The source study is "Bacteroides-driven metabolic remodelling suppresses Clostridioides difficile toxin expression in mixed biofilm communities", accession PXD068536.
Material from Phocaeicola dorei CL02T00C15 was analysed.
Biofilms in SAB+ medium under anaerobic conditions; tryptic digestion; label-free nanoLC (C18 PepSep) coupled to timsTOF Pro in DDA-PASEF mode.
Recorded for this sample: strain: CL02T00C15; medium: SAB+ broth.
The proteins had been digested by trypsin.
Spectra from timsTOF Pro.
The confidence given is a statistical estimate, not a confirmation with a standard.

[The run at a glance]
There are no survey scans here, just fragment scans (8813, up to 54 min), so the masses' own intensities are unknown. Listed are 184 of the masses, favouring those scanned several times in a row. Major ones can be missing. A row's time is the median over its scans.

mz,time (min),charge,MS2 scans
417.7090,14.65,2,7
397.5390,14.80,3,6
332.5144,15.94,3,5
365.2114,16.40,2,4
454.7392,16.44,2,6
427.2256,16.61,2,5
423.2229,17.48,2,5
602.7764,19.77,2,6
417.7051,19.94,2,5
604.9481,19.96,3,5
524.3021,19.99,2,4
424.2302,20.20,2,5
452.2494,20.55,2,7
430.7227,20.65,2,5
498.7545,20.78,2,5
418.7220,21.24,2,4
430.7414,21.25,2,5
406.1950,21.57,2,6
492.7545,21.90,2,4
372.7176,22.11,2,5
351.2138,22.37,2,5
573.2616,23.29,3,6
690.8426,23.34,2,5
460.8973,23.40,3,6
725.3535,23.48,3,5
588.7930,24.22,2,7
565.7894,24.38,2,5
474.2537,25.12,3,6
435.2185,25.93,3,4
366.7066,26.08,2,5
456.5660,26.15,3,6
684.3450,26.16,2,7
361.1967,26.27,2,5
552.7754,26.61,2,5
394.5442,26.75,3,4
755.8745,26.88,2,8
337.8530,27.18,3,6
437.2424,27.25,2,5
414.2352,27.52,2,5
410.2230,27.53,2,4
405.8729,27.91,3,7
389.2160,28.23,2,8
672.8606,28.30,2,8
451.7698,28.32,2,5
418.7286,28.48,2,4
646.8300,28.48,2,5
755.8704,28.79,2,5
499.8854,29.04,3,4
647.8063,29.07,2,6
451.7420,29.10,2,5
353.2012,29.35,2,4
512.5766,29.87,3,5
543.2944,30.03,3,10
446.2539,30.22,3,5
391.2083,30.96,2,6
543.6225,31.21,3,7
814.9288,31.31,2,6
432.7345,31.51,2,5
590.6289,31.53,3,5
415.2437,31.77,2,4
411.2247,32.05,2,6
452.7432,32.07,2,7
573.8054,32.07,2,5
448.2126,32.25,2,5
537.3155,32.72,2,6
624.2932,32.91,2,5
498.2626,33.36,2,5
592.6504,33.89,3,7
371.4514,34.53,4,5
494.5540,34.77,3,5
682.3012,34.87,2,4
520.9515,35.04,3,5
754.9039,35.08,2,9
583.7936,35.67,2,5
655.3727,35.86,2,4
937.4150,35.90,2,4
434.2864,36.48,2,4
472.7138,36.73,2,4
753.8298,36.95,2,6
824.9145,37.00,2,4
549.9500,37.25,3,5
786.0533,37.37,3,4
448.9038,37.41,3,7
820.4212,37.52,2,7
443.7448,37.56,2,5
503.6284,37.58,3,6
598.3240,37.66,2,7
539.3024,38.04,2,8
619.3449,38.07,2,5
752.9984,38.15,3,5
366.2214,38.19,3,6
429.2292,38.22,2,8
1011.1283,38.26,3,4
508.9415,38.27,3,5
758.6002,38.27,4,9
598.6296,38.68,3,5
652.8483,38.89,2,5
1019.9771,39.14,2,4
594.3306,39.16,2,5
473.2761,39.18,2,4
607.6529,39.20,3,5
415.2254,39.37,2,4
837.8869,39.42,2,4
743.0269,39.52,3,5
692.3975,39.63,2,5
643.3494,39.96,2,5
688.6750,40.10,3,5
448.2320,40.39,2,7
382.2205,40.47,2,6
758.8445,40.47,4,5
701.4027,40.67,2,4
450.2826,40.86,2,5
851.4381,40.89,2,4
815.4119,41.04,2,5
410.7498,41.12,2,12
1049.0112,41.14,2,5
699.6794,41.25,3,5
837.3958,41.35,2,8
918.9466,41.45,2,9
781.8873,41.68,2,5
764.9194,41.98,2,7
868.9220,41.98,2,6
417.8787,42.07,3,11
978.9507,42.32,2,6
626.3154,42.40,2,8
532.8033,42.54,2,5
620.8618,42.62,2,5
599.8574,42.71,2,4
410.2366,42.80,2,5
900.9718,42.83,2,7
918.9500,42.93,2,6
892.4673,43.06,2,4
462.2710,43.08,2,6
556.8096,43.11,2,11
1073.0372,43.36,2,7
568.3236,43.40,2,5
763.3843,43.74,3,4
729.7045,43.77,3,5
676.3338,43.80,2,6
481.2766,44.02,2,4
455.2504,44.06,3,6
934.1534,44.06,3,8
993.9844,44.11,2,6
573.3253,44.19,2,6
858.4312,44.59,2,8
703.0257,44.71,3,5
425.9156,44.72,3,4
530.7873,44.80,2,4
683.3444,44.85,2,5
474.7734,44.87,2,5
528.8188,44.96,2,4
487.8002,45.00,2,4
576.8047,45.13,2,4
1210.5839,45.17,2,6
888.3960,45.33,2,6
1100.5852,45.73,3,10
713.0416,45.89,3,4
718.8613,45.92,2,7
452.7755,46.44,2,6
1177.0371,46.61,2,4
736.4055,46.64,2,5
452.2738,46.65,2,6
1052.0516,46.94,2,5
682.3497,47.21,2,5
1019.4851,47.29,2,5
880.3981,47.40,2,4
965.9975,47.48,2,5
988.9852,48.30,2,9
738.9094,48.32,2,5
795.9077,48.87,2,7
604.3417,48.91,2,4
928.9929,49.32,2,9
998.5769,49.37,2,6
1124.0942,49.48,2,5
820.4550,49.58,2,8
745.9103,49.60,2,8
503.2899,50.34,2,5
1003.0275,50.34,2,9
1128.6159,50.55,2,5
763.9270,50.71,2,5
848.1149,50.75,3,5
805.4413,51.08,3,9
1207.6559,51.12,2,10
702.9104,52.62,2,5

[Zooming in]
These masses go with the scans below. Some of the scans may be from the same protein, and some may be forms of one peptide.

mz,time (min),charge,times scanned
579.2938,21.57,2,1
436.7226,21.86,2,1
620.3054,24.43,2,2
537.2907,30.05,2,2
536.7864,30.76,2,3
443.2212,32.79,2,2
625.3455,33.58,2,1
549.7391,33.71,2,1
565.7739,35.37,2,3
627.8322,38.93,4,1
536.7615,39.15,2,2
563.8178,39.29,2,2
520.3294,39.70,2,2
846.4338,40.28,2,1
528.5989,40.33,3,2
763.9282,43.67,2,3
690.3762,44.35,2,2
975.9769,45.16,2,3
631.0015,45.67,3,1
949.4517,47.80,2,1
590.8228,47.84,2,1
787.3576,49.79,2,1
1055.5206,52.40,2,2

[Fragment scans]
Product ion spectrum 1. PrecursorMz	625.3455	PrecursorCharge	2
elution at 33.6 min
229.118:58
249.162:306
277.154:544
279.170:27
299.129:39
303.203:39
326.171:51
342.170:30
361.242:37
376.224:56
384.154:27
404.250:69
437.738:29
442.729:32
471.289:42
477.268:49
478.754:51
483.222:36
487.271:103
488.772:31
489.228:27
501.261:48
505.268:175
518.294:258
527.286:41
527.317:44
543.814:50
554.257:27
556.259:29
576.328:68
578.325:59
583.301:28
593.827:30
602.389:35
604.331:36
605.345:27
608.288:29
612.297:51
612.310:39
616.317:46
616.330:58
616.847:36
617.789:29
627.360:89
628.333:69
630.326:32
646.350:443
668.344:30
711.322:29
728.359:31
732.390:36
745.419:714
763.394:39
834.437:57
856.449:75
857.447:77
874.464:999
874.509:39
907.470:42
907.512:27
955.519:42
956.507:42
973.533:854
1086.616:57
Best candidate: not identified

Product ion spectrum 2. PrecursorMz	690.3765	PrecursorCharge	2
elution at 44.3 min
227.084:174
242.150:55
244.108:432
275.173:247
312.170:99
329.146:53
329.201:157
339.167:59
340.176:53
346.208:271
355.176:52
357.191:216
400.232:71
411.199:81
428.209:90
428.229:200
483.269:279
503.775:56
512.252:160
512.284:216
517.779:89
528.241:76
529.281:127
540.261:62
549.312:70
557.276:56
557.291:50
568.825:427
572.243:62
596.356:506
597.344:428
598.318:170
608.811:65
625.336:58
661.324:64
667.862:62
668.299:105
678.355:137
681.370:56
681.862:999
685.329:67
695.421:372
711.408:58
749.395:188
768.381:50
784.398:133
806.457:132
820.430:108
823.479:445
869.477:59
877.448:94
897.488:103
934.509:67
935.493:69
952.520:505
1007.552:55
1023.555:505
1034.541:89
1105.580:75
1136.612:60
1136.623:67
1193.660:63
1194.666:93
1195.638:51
Best candidate: WGIAEQVLHAAGK, confident
Explained peaks: 275.17 is y3; 346.21 is y4; 483.27 is y5; 596.36 is y6; 695.42 is y7; 823.48 is y8; 952.52 is y9; 1023.56 is y10; 512.28 is y10++; 568.83 is y11++; 1193.66 is y12; 597.34 is y12++; 244.11 is b2; 357.19 is b3; 428.23 is b4; 557.28 is b5; 685.33 is b6; 784.40 is b7; 897.49 is b8; 1034.54 is b9; 517.78 is b9++; 1105.58 is b10; 806.46 is y8-NH3; 934.51 is y9-H2O; 935.49 is y9-NH3; 503.78 is y10-NH3++; 668.30 is b6-NH3; 608.81 is b12-NH3++; 329.20 is a3; 400.23 is a4; 529.28 is a5; 681.37 is prec-H2O++; 681.86 is prec-NH3++; 242.15 is internal GIA; 329.15 is internal AEQ; 1194.67 is y12 iso1

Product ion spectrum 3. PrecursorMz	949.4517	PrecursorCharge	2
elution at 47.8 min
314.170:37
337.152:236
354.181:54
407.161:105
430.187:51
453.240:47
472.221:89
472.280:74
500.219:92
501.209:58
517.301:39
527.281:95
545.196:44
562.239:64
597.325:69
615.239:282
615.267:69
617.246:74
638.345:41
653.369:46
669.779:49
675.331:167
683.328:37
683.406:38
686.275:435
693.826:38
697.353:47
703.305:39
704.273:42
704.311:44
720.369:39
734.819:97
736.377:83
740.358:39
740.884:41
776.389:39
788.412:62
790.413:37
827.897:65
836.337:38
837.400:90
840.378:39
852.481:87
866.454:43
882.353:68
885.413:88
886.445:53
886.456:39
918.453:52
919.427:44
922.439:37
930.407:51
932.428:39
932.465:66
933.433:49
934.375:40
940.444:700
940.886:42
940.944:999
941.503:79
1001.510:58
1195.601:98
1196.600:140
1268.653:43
Best candidate: QPQYDAPYFILDNGEK, probable
Explained peaks: 562.24 is y5; 675.33 is y6; 788.41 is y7; 1195.60 is y10; 885.41 is y15++; 354.18 is b3; 703.31 is b6; 430.19 is y4-NH3; 918.45 is y8-NH3; 827.90 is y14-H2O++; 337.15 is b3-NH3; 500.22 is b4-NH3; 615.24 is b5-NH3; 686.28 is b6-NH3; 940.44 is prec-H2O++; 940.94 is prec-NH3++; 1196.60 is y10 iso1

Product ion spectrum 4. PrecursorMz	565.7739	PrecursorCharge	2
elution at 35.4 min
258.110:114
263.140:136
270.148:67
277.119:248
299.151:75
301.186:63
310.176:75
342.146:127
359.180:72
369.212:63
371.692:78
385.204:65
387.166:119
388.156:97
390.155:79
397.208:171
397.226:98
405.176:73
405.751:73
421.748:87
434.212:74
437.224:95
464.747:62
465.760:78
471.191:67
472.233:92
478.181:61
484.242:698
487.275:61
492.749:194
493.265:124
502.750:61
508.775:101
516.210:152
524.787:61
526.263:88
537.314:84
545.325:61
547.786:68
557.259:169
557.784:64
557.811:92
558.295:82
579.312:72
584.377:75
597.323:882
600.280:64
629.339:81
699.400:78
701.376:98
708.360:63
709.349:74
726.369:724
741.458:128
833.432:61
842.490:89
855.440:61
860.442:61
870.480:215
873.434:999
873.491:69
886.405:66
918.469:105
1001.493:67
Best candidate: EQFELSSYK, confident
Explained peaks: 310.18 is y2; 397.21 is y3; 484.24 is y4; 597.32 is y5; 726.37 is y6; 873.43 is y7; 437.22 is y7++; 1001.49 is y8; 258.11 is b2; 405.18 is b3; 579.31 is y5-H2O; 708.36 is y6-H2O; 387.17 is b3-H2O; 516.21 is b4-H2O; 557.26 is prec-NH3++; 277.12 is internal FE

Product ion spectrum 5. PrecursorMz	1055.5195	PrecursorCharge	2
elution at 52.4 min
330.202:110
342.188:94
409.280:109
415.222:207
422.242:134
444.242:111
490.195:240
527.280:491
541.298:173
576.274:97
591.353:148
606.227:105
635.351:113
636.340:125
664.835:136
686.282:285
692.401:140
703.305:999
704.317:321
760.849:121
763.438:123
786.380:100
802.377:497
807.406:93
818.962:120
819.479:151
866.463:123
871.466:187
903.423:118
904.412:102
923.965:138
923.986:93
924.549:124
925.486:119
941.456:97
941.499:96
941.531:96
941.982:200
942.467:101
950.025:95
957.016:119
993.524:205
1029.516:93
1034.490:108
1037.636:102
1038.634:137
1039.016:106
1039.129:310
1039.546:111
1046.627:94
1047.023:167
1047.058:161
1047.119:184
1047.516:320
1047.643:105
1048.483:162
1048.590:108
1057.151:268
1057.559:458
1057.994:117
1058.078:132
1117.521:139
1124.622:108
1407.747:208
Best candidate: IDNM(ox)NVVTDVTEATLMTVK, confident
Explained peaks: 591.35 is y5; 692.40 is y6; 763.44 is y7; 993.52 is y9; 1407.75 is y13; 941.46 is y17++; 490.20 is b4; 703.31 is b6; 802.38 is b7; 903.42 is b8; 1117.52 is b10; 330.20 is y3-NH3; 686.28 is b6-NH3; 1047.02 is prec-NH3++; 415.22 is internal VVTD; 1047.52 is prec-NH3++ iso1

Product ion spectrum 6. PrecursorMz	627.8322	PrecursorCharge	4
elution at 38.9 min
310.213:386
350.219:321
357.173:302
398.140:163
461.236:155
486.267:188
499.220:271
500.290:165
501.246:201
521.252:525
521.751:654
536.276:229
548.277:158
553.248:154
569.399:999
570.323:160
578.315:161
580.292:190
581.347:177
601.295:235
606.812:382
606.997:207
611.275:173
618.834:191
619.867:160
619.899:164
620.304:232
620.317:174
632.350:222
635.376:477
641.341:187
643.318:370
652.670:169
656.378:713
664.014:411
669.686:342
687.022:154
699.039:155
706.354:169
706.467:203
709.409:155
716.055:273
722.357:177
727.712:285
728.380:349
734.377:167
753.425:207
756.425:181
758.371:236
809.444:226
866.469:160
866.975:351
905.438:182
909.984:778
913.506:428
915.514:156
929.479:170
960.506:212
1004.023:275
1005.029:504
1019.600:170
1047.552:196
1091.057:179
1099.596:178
Best candidate: LTISSSTSNNSFHIQNAHPVILK, probable
Explained peaks: 569.40 is y5; 706.47 is y6; 1019.60 is y9; 635.38 is y11++; 809.44 is y14++; 866.47 is y15++; 909.98 is y16++; 607.00 is y16+++; 960.51 is y17++; 1004.02 is y18++; 669.69 is y18+++; 1047.55 is y19++; 1091.06 is y20++; 727.71 is y20+++; 310.21 is b3-H2O

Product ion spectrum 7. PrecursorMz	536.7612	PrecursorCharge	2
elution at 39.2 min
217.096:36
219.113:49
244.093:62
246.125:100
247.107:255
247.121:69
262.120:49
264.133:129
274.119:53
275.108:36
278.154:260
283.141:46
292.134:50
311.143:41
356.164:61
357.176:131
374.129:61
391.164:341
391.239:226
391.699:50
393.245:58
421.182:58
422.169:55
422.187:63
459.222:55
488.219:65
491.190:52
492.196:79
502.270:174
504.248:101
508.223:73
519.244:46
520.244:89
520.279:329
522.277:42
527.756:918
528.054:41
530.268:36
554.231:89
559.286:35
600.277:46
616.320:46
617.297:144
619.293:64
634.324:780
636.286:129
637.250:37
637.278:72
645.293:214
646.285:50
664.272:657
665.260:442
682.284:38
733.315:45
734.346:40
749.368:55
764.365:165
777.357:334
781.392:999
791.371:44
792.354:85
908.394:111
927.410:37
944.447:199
Best candidate: QYFNELMK, confident
Explained peaks: 278.15 is y2; 391.24 is y3; 520.28 is y4; 634.32 is y5; 781.39 is y6; 944.45 is y7; 292.13 is b2; 682.28 is b5; 502.27 is y4-H2O; 616.32 is y5-H2O; 617.30 is y5-NH3; 764.37 is y6-NH3; 274.12 is b2-H2O; 421.18 is b3-H2O; 422.17 is b3-NH3; 664.27 is b5-H2O; 665.26 is b5-NH3; 777.36 is b6-H2O; 908.39 is b7-H2O; 264.13 is a2; 527.76 is prec-H2O++; 244.09 is internal NE; 262.12 is internal FN; 357.18 is internal NEL; 391.16 is internal FNE; 488.22 is internal NELM; 504.25 is internal FNEL

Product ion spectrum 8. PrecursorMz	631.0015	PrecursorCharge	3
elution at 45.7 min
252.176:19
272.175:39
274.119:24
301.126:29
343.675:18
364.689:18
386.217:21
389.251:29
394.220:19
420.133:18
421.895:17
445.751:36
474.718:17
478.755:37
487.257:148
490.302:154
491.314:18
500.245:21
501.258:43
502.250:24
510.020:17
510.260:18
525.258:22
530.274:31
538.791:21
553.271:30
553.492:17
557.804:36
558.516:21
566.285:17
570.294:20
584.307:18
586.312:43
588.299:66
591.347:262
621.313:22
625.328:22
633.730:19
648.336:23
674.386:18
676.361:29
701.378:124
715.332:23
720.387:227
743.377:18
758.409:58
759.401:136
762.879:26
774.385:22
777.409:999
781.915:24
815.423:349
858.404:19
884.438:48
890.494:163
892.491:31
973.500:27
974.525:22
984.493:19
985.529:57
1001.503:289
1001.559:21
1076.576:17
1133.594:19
Best candidate: KGDSVTIGGWIGETTTIR, confident
Explained peaks: 389.25 is y3; 490.30 is y4; 591.35 is y5; 720.39 is y6; 777.41 is y7; 890.49 is y8; 445.75 is y8++; 1076.58 is y9; 538.79 is y9++; 1133.59 is y10; 487.26 is b5; 588.30 is b6; 701.38 is b7; 758.41 is b8; 815.42 is b9; 1001.50 is b10; 501.26 is b10++; 557.80 is b11++; 586.31 is b12++; 759.40 is y7-H2O; 530.27 is y9-NH3++; 570.29 is b6-H2O; 625.33 is prec-NH3+++

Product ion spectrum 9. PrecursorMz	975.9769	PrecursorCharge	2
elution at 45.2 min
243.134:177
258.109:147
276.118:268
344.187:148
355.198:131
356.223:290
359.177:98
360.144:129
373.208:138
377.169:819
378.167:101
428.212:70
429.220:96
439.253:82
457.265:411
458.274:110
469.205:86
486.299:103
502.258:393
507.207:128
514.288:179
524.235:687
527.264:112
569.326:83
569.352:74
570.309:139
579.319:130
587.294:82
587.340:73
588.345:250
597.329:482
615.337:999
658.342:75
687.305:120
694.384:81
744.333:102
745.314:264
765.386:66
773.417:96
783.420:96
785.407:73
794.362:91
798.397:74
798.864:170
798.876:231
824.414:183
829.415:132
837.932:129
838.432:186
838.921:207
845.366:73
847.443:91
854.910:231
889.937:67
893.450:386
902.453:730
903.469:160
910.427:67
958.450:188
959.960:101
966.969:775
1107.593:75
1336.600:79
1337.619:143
Best candidate: LEITGTPSGHLTGYFTQE, confident
Explained peaks: 276.12 is y2; 377.17 is y3; 524.24 is y4; 687.31 is y5; 744.33 is y6; 845.37 is y7; 958.45 is y8; 1336.60 is y12; 854.91 is y16++; 243.13 is b2; 356.22 is b3; 457.27 is b4; 514.29 is b5; 615.34 is b6; 838.43 is b16++; 902.45 is b17++; 258.11 is y2-H2O; 360.14 is y3-NH3; 507.21 is y4-NH3; 910.43 is y17-H2O++; 439.25 is b4-H2O; 597.33 is b6-H2O; 694.38 is b7-H2O; 829.42 is b16-H2O++; 893.45 is b17-H2O++; 587.34 is a6; 966.97 is prec-H2O++; 373.21 is internal ITGT

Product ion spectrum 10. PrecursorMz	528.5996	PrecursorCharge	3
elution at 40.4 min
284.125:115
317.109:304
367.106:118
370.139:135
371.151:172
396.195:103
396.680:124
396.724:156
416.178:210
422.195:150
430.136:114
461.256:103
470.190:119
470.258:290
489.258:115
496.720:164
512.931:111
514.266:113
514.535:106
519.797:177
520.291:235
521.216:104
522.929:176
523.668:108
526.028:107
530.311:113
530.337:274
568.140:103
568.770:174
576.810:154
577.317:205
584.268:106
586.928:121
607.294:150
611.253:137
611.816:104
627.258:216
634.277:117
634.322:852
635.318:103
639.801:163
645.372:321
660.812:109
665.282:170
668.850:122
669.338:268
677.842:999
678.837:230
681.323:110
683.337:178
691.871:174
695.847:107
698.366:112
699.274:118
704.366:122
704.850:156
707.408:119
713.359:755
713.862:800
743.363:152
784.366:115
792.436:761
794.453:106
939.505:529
Best candidate: GTASN(deam)NVFFDINKR, probable; else GTASNN(deam)VFFDINKR, unlikely
The doubt is over which residue is modified.
Explained peaks under the best match: 530.34 is y4; 645.37 is y5; 792.44 is y6; 396.72 is y6++; 939.51 is y7; 470.26 is y7++; 519.80 is y8++; 576.81 is y9++; 634.32 is y10++; 677.84 is y11++; 713.36 is y12++; 461.26 is y7-H2O++; 669.34 is y11-NH3++; 704.37 is y12-H2O++; 704.85 is y12-NH3++; 522.93 is prec-NH3+++; 317.11 is internal SN(deam)N; 416.18 is internal SN(deam)NV; 577.32 is y9++ iso1; 713.86 is y12++ iso1

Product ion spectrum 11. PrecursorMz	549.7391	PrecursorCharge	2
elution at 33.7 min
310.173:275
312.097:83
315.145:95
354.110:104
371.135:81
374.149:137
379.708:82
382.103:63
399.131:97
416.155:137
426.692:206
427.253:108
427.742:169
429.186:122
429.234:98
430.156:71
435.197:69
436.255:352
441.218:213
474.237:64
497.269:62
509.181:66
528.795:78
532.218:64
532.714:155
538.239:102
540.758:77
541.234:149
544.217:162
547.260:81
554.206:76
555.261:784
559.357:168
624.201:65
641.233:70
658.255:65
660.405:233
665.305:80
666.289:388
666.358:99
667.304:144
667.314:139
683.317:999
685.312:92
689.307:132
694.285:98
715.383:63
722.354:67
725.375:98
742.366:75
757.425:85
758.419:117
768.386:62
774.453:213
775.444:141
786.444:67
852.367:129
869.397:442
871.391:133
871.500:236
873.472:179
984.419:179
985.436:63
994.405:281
Best candidate: NDWQNMYK, confident
Explained peaks: 310.17 is y2; 441.22 is y3; 555.26 is y4; 683.32 is y5; 869.40 is y6; 435.20 is y6++; 984.42 is y7; 416.16 is b3; 544.22 is b4; 658.26 is b5; 538.24 is y4-NH3; 666.29 is y5-NH3; 852.37 is y6-NH3; 426.69 is y6-NH3++; 399.13 is b3-NH3; 641.23 is b5-NH3; 541.23 is prec-NH3++; 315.15 is internal WQ; 374.15 is internal QNM; 429.19 is internal WQN

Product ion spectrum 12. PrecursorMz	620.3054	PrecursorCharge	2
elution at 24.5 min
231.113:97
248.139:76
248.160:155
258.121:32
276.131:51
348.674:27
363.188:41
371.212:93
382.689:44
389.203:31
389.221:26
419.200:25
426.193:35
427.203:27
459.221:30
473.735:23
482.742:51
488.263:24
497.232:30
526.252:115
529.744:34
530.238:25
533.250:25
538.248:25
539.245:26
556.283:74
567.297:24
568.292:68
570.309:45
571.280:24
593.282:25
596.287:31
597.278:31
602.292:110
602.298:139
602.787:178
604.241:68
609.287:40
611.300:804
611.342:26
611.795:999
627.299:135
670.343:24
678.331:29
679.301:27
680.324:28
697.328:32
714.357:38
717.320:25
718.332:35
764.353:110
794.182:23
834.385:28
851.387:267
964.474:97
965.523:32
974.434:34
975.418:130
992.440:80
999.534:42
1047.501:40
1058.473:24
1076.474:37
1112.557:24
Best candidate: QFISHTYDTK, confident
Explained peaks: 248.16 is y2; 363.19 is y3; 526.25 is y4; 627.30 is y5; 764.35 is y6; 382.69 is y6++; 851.39 is y7; 426.19 is y7++; 964.47 is y8; 482.74 is y8++; 556.28 is y9++; 276.13 is b2; 389.22 is b3; 714.36 is b6; 992.44 is b8; 609.29 is y5-H2O; 473.74 is y8-H2O++; 258.12 is b2-H2O; 371.21 is b3-H2O; 459.22 is b4-NH3; 596.29 is b5-NH3; 697.33 is b6-NH3; 348.67 is b6-H2O++; 974.43 is b8-H2O; 975.42 is b8-NH3; 1076.47 is b9-NH3; 538.25 is b9-H2O++; 248.14 is a2; 611.30 is prec-H2O++; 611.80 is prec-NH3++

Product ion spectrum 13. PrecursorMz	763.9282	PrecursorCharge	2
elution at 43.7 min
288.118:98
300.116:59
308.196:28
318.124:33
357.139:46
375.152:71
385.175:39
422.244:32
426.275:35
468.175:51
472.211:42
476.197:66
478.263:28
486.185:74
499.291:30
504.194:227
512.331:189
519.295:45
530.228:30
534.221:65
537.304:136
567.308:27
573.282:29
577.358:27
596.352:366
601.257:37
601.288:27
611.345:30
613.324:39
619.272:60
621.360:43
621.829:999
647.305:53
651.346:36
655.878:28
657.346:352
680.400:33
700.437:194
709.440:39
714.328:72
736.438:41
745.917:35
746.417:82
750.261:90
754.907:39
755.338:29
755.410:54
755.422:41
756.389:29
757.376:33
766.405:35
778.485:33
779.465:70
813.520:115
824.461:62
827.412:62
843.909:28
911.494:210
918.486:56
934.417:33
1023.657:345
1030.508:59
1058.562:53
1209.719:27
Best candidate: DTTGEPIIGANVIVK, confident
Explained peaks: 700.44 is y7; 813.52 is y8; 1023.66 is y10; 512.33 is y10++; 1209.72 is y12; 655.88 is y13++; 318.12 is b3; 375.15 is b4; 504.19 is b5; 601.26 is b6; 714.33 is b7; 827.41 is b8; 596.35 is y12-H2O++; 300.12 is b3-H2O; 357.14 is b4-H2O; 486.19 is b5-H2O; 476.20 is a5; 754.91 is prec-H2O++; 755.41 is prec-NH3++; 288.12 is internal TGE; 385.18 is internal TGEP

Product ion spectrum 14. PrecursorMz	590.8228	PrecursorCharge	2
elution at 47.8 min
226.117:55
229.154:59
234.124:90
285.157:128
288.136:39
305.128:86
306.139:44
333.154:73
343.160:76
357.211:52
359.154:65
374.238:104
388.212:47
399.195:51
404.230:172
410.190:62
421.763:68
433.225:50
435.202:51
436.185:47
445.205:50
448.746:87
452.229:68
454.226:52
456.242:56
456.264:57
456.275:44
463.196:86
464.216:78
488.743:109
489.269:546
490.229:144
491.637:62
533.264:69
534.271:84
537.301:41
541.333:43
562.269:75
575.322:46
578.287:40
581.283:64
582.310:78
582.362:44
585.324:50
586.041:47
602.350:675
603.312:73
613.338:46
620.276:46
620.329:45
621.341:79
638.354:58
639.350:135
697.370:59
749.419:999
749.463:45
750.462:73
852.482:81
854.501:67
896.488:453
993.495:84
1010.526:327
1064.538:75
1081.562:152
Best candidate: VANFFIDNLK, confident
Explained peaks: 374.24 is y3; 489.27 is y4; 602.35 is y5; 749.42 is y6; 896.49 is y7; 448.75 is y7++; 1010.53 is y8; 1081.56 is y9; 285.16 is b3; 357.21 is y3-NH3; 585.32 is y5-NH3; 993.50 is y8-NH3; 1064.54 is y9-NH3; 562.27 is b5-NH3; 582.31 is prec-NH3++; 333.15 is internal ANF; 343.16 is internal IDN; 456.24 is internal IDNL; 490.23 is internal FIDN

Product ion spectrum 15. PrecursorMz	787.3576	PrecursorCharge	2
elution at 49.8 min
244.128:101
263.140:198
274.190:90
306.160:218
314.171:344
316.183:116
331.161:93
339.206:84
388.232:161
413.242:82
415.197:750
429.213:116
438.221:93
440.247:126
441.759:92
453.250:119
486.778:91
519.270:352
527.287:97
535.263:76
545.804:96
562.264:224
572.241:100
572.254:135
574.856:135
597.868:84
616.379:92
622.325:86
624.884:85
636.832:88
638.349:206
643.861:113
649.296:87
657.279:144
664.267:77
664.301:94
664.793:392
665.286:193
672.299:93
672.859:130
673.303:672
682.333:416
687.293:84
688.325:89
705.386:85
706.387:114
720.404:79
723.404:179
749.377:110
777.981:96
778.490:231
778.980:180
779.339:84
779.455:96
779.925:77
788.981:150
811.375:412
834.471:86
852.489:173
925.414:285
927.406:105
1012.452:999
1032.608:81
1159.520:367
Best candidate: DIWFSNEYMNVR, confident
Explained peaks: 274.19 is y2; 388.23 is y3; 519.27 is y4; 682.33 is y5; 811.38 is y6; 925.41 is y7; 1012.45 is y8; 1159.52 is y9; 673.30 is y10++; 415.20 is b3; 562.26 is b4; 649.30 is b5; 664.30 is y10-H2O++; 664.79 is y10-NH3++

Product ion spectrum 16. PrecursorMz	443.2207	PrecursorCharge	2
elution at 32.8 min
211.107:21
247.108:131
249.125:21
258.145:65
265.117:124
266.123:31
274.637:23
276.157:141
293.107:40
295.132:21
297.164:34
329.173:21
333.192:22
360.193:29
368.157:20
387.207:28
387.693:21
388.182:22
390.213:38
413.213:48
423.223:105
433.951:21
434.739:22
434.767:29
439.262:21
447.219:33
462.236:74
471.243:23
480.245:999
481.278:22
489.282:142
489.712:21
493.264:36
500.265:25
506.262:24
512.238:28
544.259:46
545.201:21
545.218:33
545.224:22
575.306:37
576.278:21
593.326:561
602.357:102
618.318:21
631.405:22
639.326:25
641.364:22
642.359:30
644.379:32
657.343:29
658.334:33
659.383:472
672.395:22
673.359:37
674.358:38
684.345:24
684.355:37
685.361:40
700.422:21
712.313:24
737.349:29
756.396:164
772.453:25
Best candidate: EYIGFEK, probable
Explained peaks: 276.16 is y2; 423.22 is y3; 480.25 is y4; 593.33 is y5; 297.16 is y5++; 756.40 is y6; 293.11 is b2; 258.15 is y2-H2O; 462.24 is y4-H2O; 388.18 is b3-H2O; 265.12 is a2

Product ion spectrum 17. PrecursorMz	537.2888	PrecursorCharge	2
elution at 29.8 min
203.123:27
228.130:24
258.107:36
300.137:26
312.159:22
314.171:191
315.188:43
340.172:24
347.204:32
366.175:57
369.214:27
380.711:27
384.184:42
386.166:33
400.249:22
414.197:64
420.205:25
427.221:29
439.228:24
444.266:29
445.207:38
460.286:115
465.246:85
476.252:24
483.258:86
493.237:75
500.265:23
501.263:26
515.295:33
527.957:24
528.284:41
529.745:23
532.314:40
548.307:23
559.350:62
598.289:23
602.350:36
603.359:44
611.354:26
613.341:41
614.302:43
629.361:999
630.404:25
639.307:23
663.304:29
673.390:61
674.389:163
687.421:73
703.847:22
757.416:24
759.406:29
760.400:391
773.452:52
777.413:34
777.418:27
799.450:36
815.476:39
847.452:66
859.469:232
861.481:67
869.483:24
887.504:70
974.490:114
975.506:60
Best candidate: DAAQQVLTAR selected as M+1, possible
Explained peaks: 347.20 is y3; 460.29 is y4; 559.35 is y5; 687.42 is y6; 815.48 is y7; 258.11 is b3; 386.17 is b4; 869.48 is y8-NH3; 528.28 is prec-NH3++

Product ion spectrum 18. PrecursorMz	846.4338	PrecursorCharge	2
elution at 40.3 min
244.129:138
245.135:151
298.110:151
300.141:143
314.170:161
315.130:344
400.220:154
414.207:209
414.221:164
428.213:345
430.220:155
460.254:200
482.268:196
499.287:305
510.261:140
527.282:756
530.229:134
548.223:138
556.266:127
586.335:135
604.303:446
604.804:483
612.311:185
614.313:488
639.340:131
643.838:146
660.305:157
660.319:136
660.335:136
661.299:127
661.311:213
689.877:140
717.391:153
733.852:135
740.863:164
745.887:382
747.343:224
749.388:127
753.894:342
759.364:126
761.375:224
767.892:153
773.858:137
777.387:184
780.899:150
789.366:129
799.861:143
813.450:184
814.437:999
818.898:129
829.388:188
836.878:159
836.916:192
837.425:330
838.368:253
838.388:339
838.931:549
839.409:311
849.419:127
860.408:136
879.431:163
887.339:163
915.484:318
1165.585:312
Best candidate: GQELVSYTPTGVN(deam)GLR, probable
Explained peaks: 460.25 is y4; 717.39 is y7; 814.44 is y8; 915.48 is y9; 1165.59 is y11; 753.89 is y14++; 315.13 is b3; 428.21 is b4; 527.28 is b5; 614.31 is b6; 777.39 is b7; 510.26 is b5-NH3; 759.36 is b7-H2O; 860.41 is b8-H2O; 400.22 is a4; 499.29 is a5; 837.43 is prec-H2O++

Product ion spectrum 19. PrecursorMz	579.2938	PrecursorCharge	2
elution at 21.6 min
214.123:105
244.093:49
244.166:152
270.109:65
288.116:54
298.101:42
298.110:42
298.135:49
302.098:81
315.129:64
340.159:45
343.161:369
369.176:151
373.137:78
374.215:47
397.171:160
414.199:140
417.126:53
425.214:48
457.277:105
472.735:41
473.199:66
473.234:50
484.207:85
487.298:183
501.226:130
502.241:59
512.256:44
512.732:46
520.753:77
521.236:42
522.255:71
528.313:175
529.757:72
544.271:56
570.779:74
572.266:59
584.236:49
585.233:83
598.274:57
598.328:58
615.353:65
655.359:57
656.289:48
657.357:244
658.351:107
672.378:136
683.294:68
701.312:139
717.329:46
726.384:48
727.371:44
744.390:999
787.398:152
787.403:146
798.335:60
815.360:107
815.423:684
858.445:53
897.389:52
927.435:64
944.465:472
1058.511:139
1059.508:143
Best candidate: VNEASEANVPK, confident
Explained peaks: 244.17 is y2; 457.28 is y4; 528.31 is y5; 657.36 is y6; 744.39 is y7; 815.42 is y8; 944.47 is y9; 472.74 is y9++; 1058.51 is y10; 529.76 is y10++; 343.16 is b3; 414.20 is b4; 501.23 is b5; 701.31 is b7; 815.36 is b8; 726.38 is y7-H2O; 727.37 is y7-NH3; 927.44 is y9-NH3; 520.75 is y10-H2O++; 521.24 is y10-NH3++; 397.17 is b4-NH3; 484.21 is b5-NH3; 683.29 is b7-H2O; 798.34 is b8-NH3; 897.39 is b9-NH3; 473.23 is a5; 570.78 is prec-NH3++; 244.09 is internal NE; 270.11 is internal EAS-H2O; 288.12 is internal EAS; 315.13 is internal NEA; 1059.51 is y10 iso1
Looks chimeric with: ADDADGQLAGAR, charge 2, m/z 580.27; its peaks: 302.10 is b3; 373.14 is b4; 374.22 is y4; 487.30 is y5; 615.35 is y6; 672.38 is y7; 787.40 is y8; 858.45 is y9

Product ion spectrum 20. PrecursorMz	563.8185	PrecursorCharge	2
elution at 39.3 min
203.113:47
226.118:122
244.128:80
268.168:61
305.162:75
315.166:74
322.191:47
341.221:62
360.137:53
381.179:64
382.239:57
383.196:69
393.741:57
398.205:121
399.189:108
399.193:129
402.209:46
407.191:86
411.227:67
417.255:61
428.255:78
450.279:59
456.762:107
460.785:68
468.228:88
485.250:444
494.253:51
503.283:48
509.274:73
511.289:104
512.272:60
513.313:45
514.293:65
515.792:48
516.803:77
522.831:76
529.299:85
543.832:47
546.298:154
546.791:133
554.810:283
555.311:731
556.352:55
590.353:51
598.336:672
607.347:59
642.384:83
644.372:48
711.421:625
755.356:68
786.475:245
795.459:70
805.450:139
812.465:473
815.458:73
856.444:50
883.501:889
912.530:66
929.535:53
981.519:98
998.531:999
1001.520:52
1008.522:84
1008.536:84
Best candidate: KDATLLYFR, confident
Explained peaks: 322.19 is y2; 485.25 is y3; 598.34 is y4; 711.42 is y5; 812.47 is y6; 883.50 is y7; 998.53 is y8; 244.13 is b2; 315.17 is b3; 529.30 is b5; 642.38 is b6; 805.45 is b7; 305.16 is y2-NH3; 468.23 is y3-NH3; 981.52 is y8-NH3; 226.12 is b2-H2O; 398.21 is b4-H2O; 399.19 is b4-NH3; 511.29 is b5-H2O; 512.27 is b5-NH3; 554.81 is prec-H2O++; 555.31 is prec-NH3++

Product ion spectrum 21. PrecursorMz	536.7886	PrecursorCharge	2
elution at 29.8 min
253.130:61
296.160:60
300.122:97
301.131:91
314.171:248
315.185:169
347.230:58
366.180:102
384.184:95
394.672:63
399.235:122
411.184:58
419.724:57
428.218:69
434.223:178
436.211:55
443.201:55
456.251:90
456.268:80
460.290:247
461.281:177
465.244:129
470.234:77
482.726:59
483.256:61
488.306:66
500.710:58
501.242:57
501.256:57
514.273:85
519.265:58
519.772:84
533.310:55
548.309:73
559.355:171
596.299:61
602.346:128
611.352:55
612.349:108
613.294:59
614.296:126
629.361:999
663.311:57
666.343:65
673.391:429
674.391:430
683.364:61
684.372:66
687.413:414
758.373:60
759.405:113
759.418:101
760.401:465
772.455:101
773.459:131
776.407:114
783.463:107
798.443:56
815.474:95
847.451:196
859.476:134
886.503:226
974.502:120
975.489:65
Best candidate: DAAQQVLTAR, probable
Explained peaks: 460.29 is y4; 559.36 is y5; 687.41 is y6; 815.47 is y7; 886.50 is y8; 613.29 is b6; 798.44 is y7-NH3; 399.24 is y7-H2O++

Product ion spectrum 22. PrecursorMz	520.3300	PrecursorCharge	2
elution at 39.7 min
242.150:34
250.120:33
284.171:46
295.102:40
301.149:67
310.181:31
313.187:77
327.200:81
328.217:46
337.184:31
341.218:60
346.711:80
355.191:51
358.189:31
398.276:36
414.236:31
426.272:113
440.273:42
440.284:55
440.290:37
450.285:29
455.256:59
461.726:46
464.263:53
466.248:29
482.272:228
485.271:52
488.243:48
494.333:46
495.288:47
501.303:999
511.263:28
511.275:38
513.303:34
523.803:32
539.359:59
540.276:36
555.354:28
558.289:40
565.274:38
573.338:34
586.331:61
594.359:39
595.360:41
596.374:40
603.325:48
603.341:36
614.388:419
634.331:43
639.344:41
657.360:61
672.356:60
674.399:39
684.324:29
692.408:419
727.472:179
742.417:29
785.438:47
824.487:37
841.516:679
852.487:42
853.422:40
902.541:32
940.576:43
Best candidate: VVNIIPGVTK, confident
Explained peaks: 501.30 is y5; 614.39 is y6; 727.47 is y7; 841.52 is y8; 940.58 is y9; 313.19 is b3; 426.27 is b4; 539.36 is b5; 242.15 is y5-H2O++; 596.37 is y6-H2O; 824.49 is y8-NH3; 398.28 is a4; 341.22 is internal NII; 440.28 is internal VNII

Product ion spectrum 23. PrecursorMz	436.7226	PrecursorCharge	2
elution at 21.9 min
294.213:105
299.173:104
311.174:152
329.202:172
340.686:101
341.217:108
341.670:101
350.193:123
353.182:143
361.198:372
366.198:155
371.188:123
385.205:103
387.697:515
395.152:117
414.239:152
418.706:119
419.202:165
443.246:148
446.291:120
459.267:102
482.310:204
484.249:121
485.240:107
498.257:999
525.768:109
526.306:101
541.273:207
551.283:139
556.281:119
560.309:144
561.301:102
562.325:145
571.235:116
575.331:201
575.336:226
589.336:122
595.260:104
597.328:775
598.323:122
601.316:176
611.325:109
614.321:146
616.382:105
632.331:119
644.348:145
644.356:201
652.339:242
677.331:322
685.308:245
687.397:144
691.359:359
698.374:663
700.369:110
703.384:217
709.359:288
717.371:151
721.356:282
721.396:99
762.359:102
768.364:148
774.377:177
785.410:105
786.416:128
Best candidate: SSTVHWR, confident
Explained peaks: 361.20 is y2; 498.26 is y3; 597.33 is y4; 698.37 is y5; 785.41 is y6; 340.69 is y5-H2O++

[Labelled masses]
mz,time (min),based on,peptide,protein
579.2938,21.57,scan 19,VNEASEANVPK,RagB/SusD family nutrient uptake outer membrane protein (A0A4R4GBG2)
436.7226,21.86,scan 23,SSTVHWR,Choloylglycine hydrolase (A0A076IM21)
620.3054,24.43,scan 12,QFISHTYDTK,Lipoprotein (A0A0K2HDP7)
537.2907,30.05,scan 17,DAAQQVLTAR selected as M+1 (uncertain),"Efflux RND transporter periplasmic adaptor subunit (A0AAE4LVJ3), if the peptide is right"
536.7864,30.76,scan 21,DAAQQVLTAR,Efflux RND transporter periplasmic adaptor subunit (A0AAE4LVJ3)
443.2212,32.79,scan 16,EYIGFEK,Lipoprotein (A0A0K2HDP7)
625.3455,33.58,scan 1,not assigned,-
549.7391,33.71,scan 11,NDWQNMYK,RagB/SusD family nutrient uptake outer membrane protein (A0A4R4GBG2)
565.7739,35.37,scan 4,EQFELSSYK,rpsJ
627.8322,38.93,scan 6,LTISSSTSNNSFHIQNAHPVILK,Lipoprotein (A0A0K2HDP7)
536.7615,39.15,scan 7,QYFNELMK,Tetratricopeptide repeat protein (A0A0K2HKE3)
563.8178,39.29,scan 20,KDATLLYFR,RagB/SusD family nutrient uptake outer membrane protein (A0A4R4GBG2)
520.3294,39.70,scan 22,VVNIIPGVTK,Carboxypeptidase-like regulatory domain-containing protein (A0A0K2HNS7)
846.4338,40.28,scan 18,GQELVSYTPTGVN(deam)GLR,Choloylglycine hydrolase (A0A076IM21)
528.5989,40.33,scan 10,GTASN(deam)NVFFDINKR (site uncertain),YncE family protein (A0AB35C4J6)
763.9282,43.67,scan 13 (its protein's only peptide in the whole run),DTTGEPIIGANVIVK,TonB-dependent receptor (A0A5M5ZWF9) (rests on one peptide)
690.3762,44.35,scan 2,WGIAEQVLHAAGK,RagB/SusD family nutrient uptake outer membrane protein (A0A4R4GBG2)
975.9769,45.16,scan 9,LEITGTPSGHLTGYFTQE,DUF3244 domain-containing protein (A0AA95HTX1)
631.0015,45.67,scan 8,KGDSVTIGGWIGETTTIR,Tetratricopeptide repeat protein (A0A0K2HKE3)
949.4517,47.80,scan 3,QPQYDAPYFILDNGEK,NigD-like protein (A0A4Q5HYI8)
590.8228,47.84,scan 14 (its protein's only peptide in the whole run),VANFFIDNLK,S9 family peptidase (A0AA95KX61) (rests on one peptide)
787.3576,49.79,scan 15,DIWFSNEYMNVR,NigD-like protein (A0A4Q5HYI8)
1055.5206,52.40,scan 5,IDNM(ox)NVVTDVTEATLMTVK,YncE family protein (A0AB35C4J6)

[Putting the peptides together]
- Scans 2, 11, 19 and 20: 4 peptides of RagB/SusD family nutrient uptake outer membrane protein (E1I98_22265, A0A4R4GBG2). These scans cover residues 168-178, 228-235, 324-332 and 464-476 of its 507 residues.
- Scans 3 and 15: 2 peptides of NigD-like protein (F2Y51_05070, A0A4Q5HYI8). These scans cover residues 45-60 and 130-141 of its 244 residues.
- Scans 5 and 10: 2 peptides of YncE family protein (KSU80_04200, A0AB35C4J6). These scans cover residues 82-95 and 263-281 of its 380 residues.
- Scans 6, 12 and 16: 3 peptides of Lipoprotein (DWW04_02480, A0A0K2HDP7). These scans cover residues 29-45 and 67-89 of its 135 residues.
- Scans 7 and 8: 2 peptides of Tetratricopeptide repeat protein (DWW04_04920, A0A0K2HKE3). These scans cover residues 100-107 and 434-451 of its 451 residues.
- Scans 18 and 23: 2 peptides of Choloylglycine hydrolase (CE91St7_30080, A0A076IM21). These scans cover residues 58-73 and 162-168 of its 359 residues.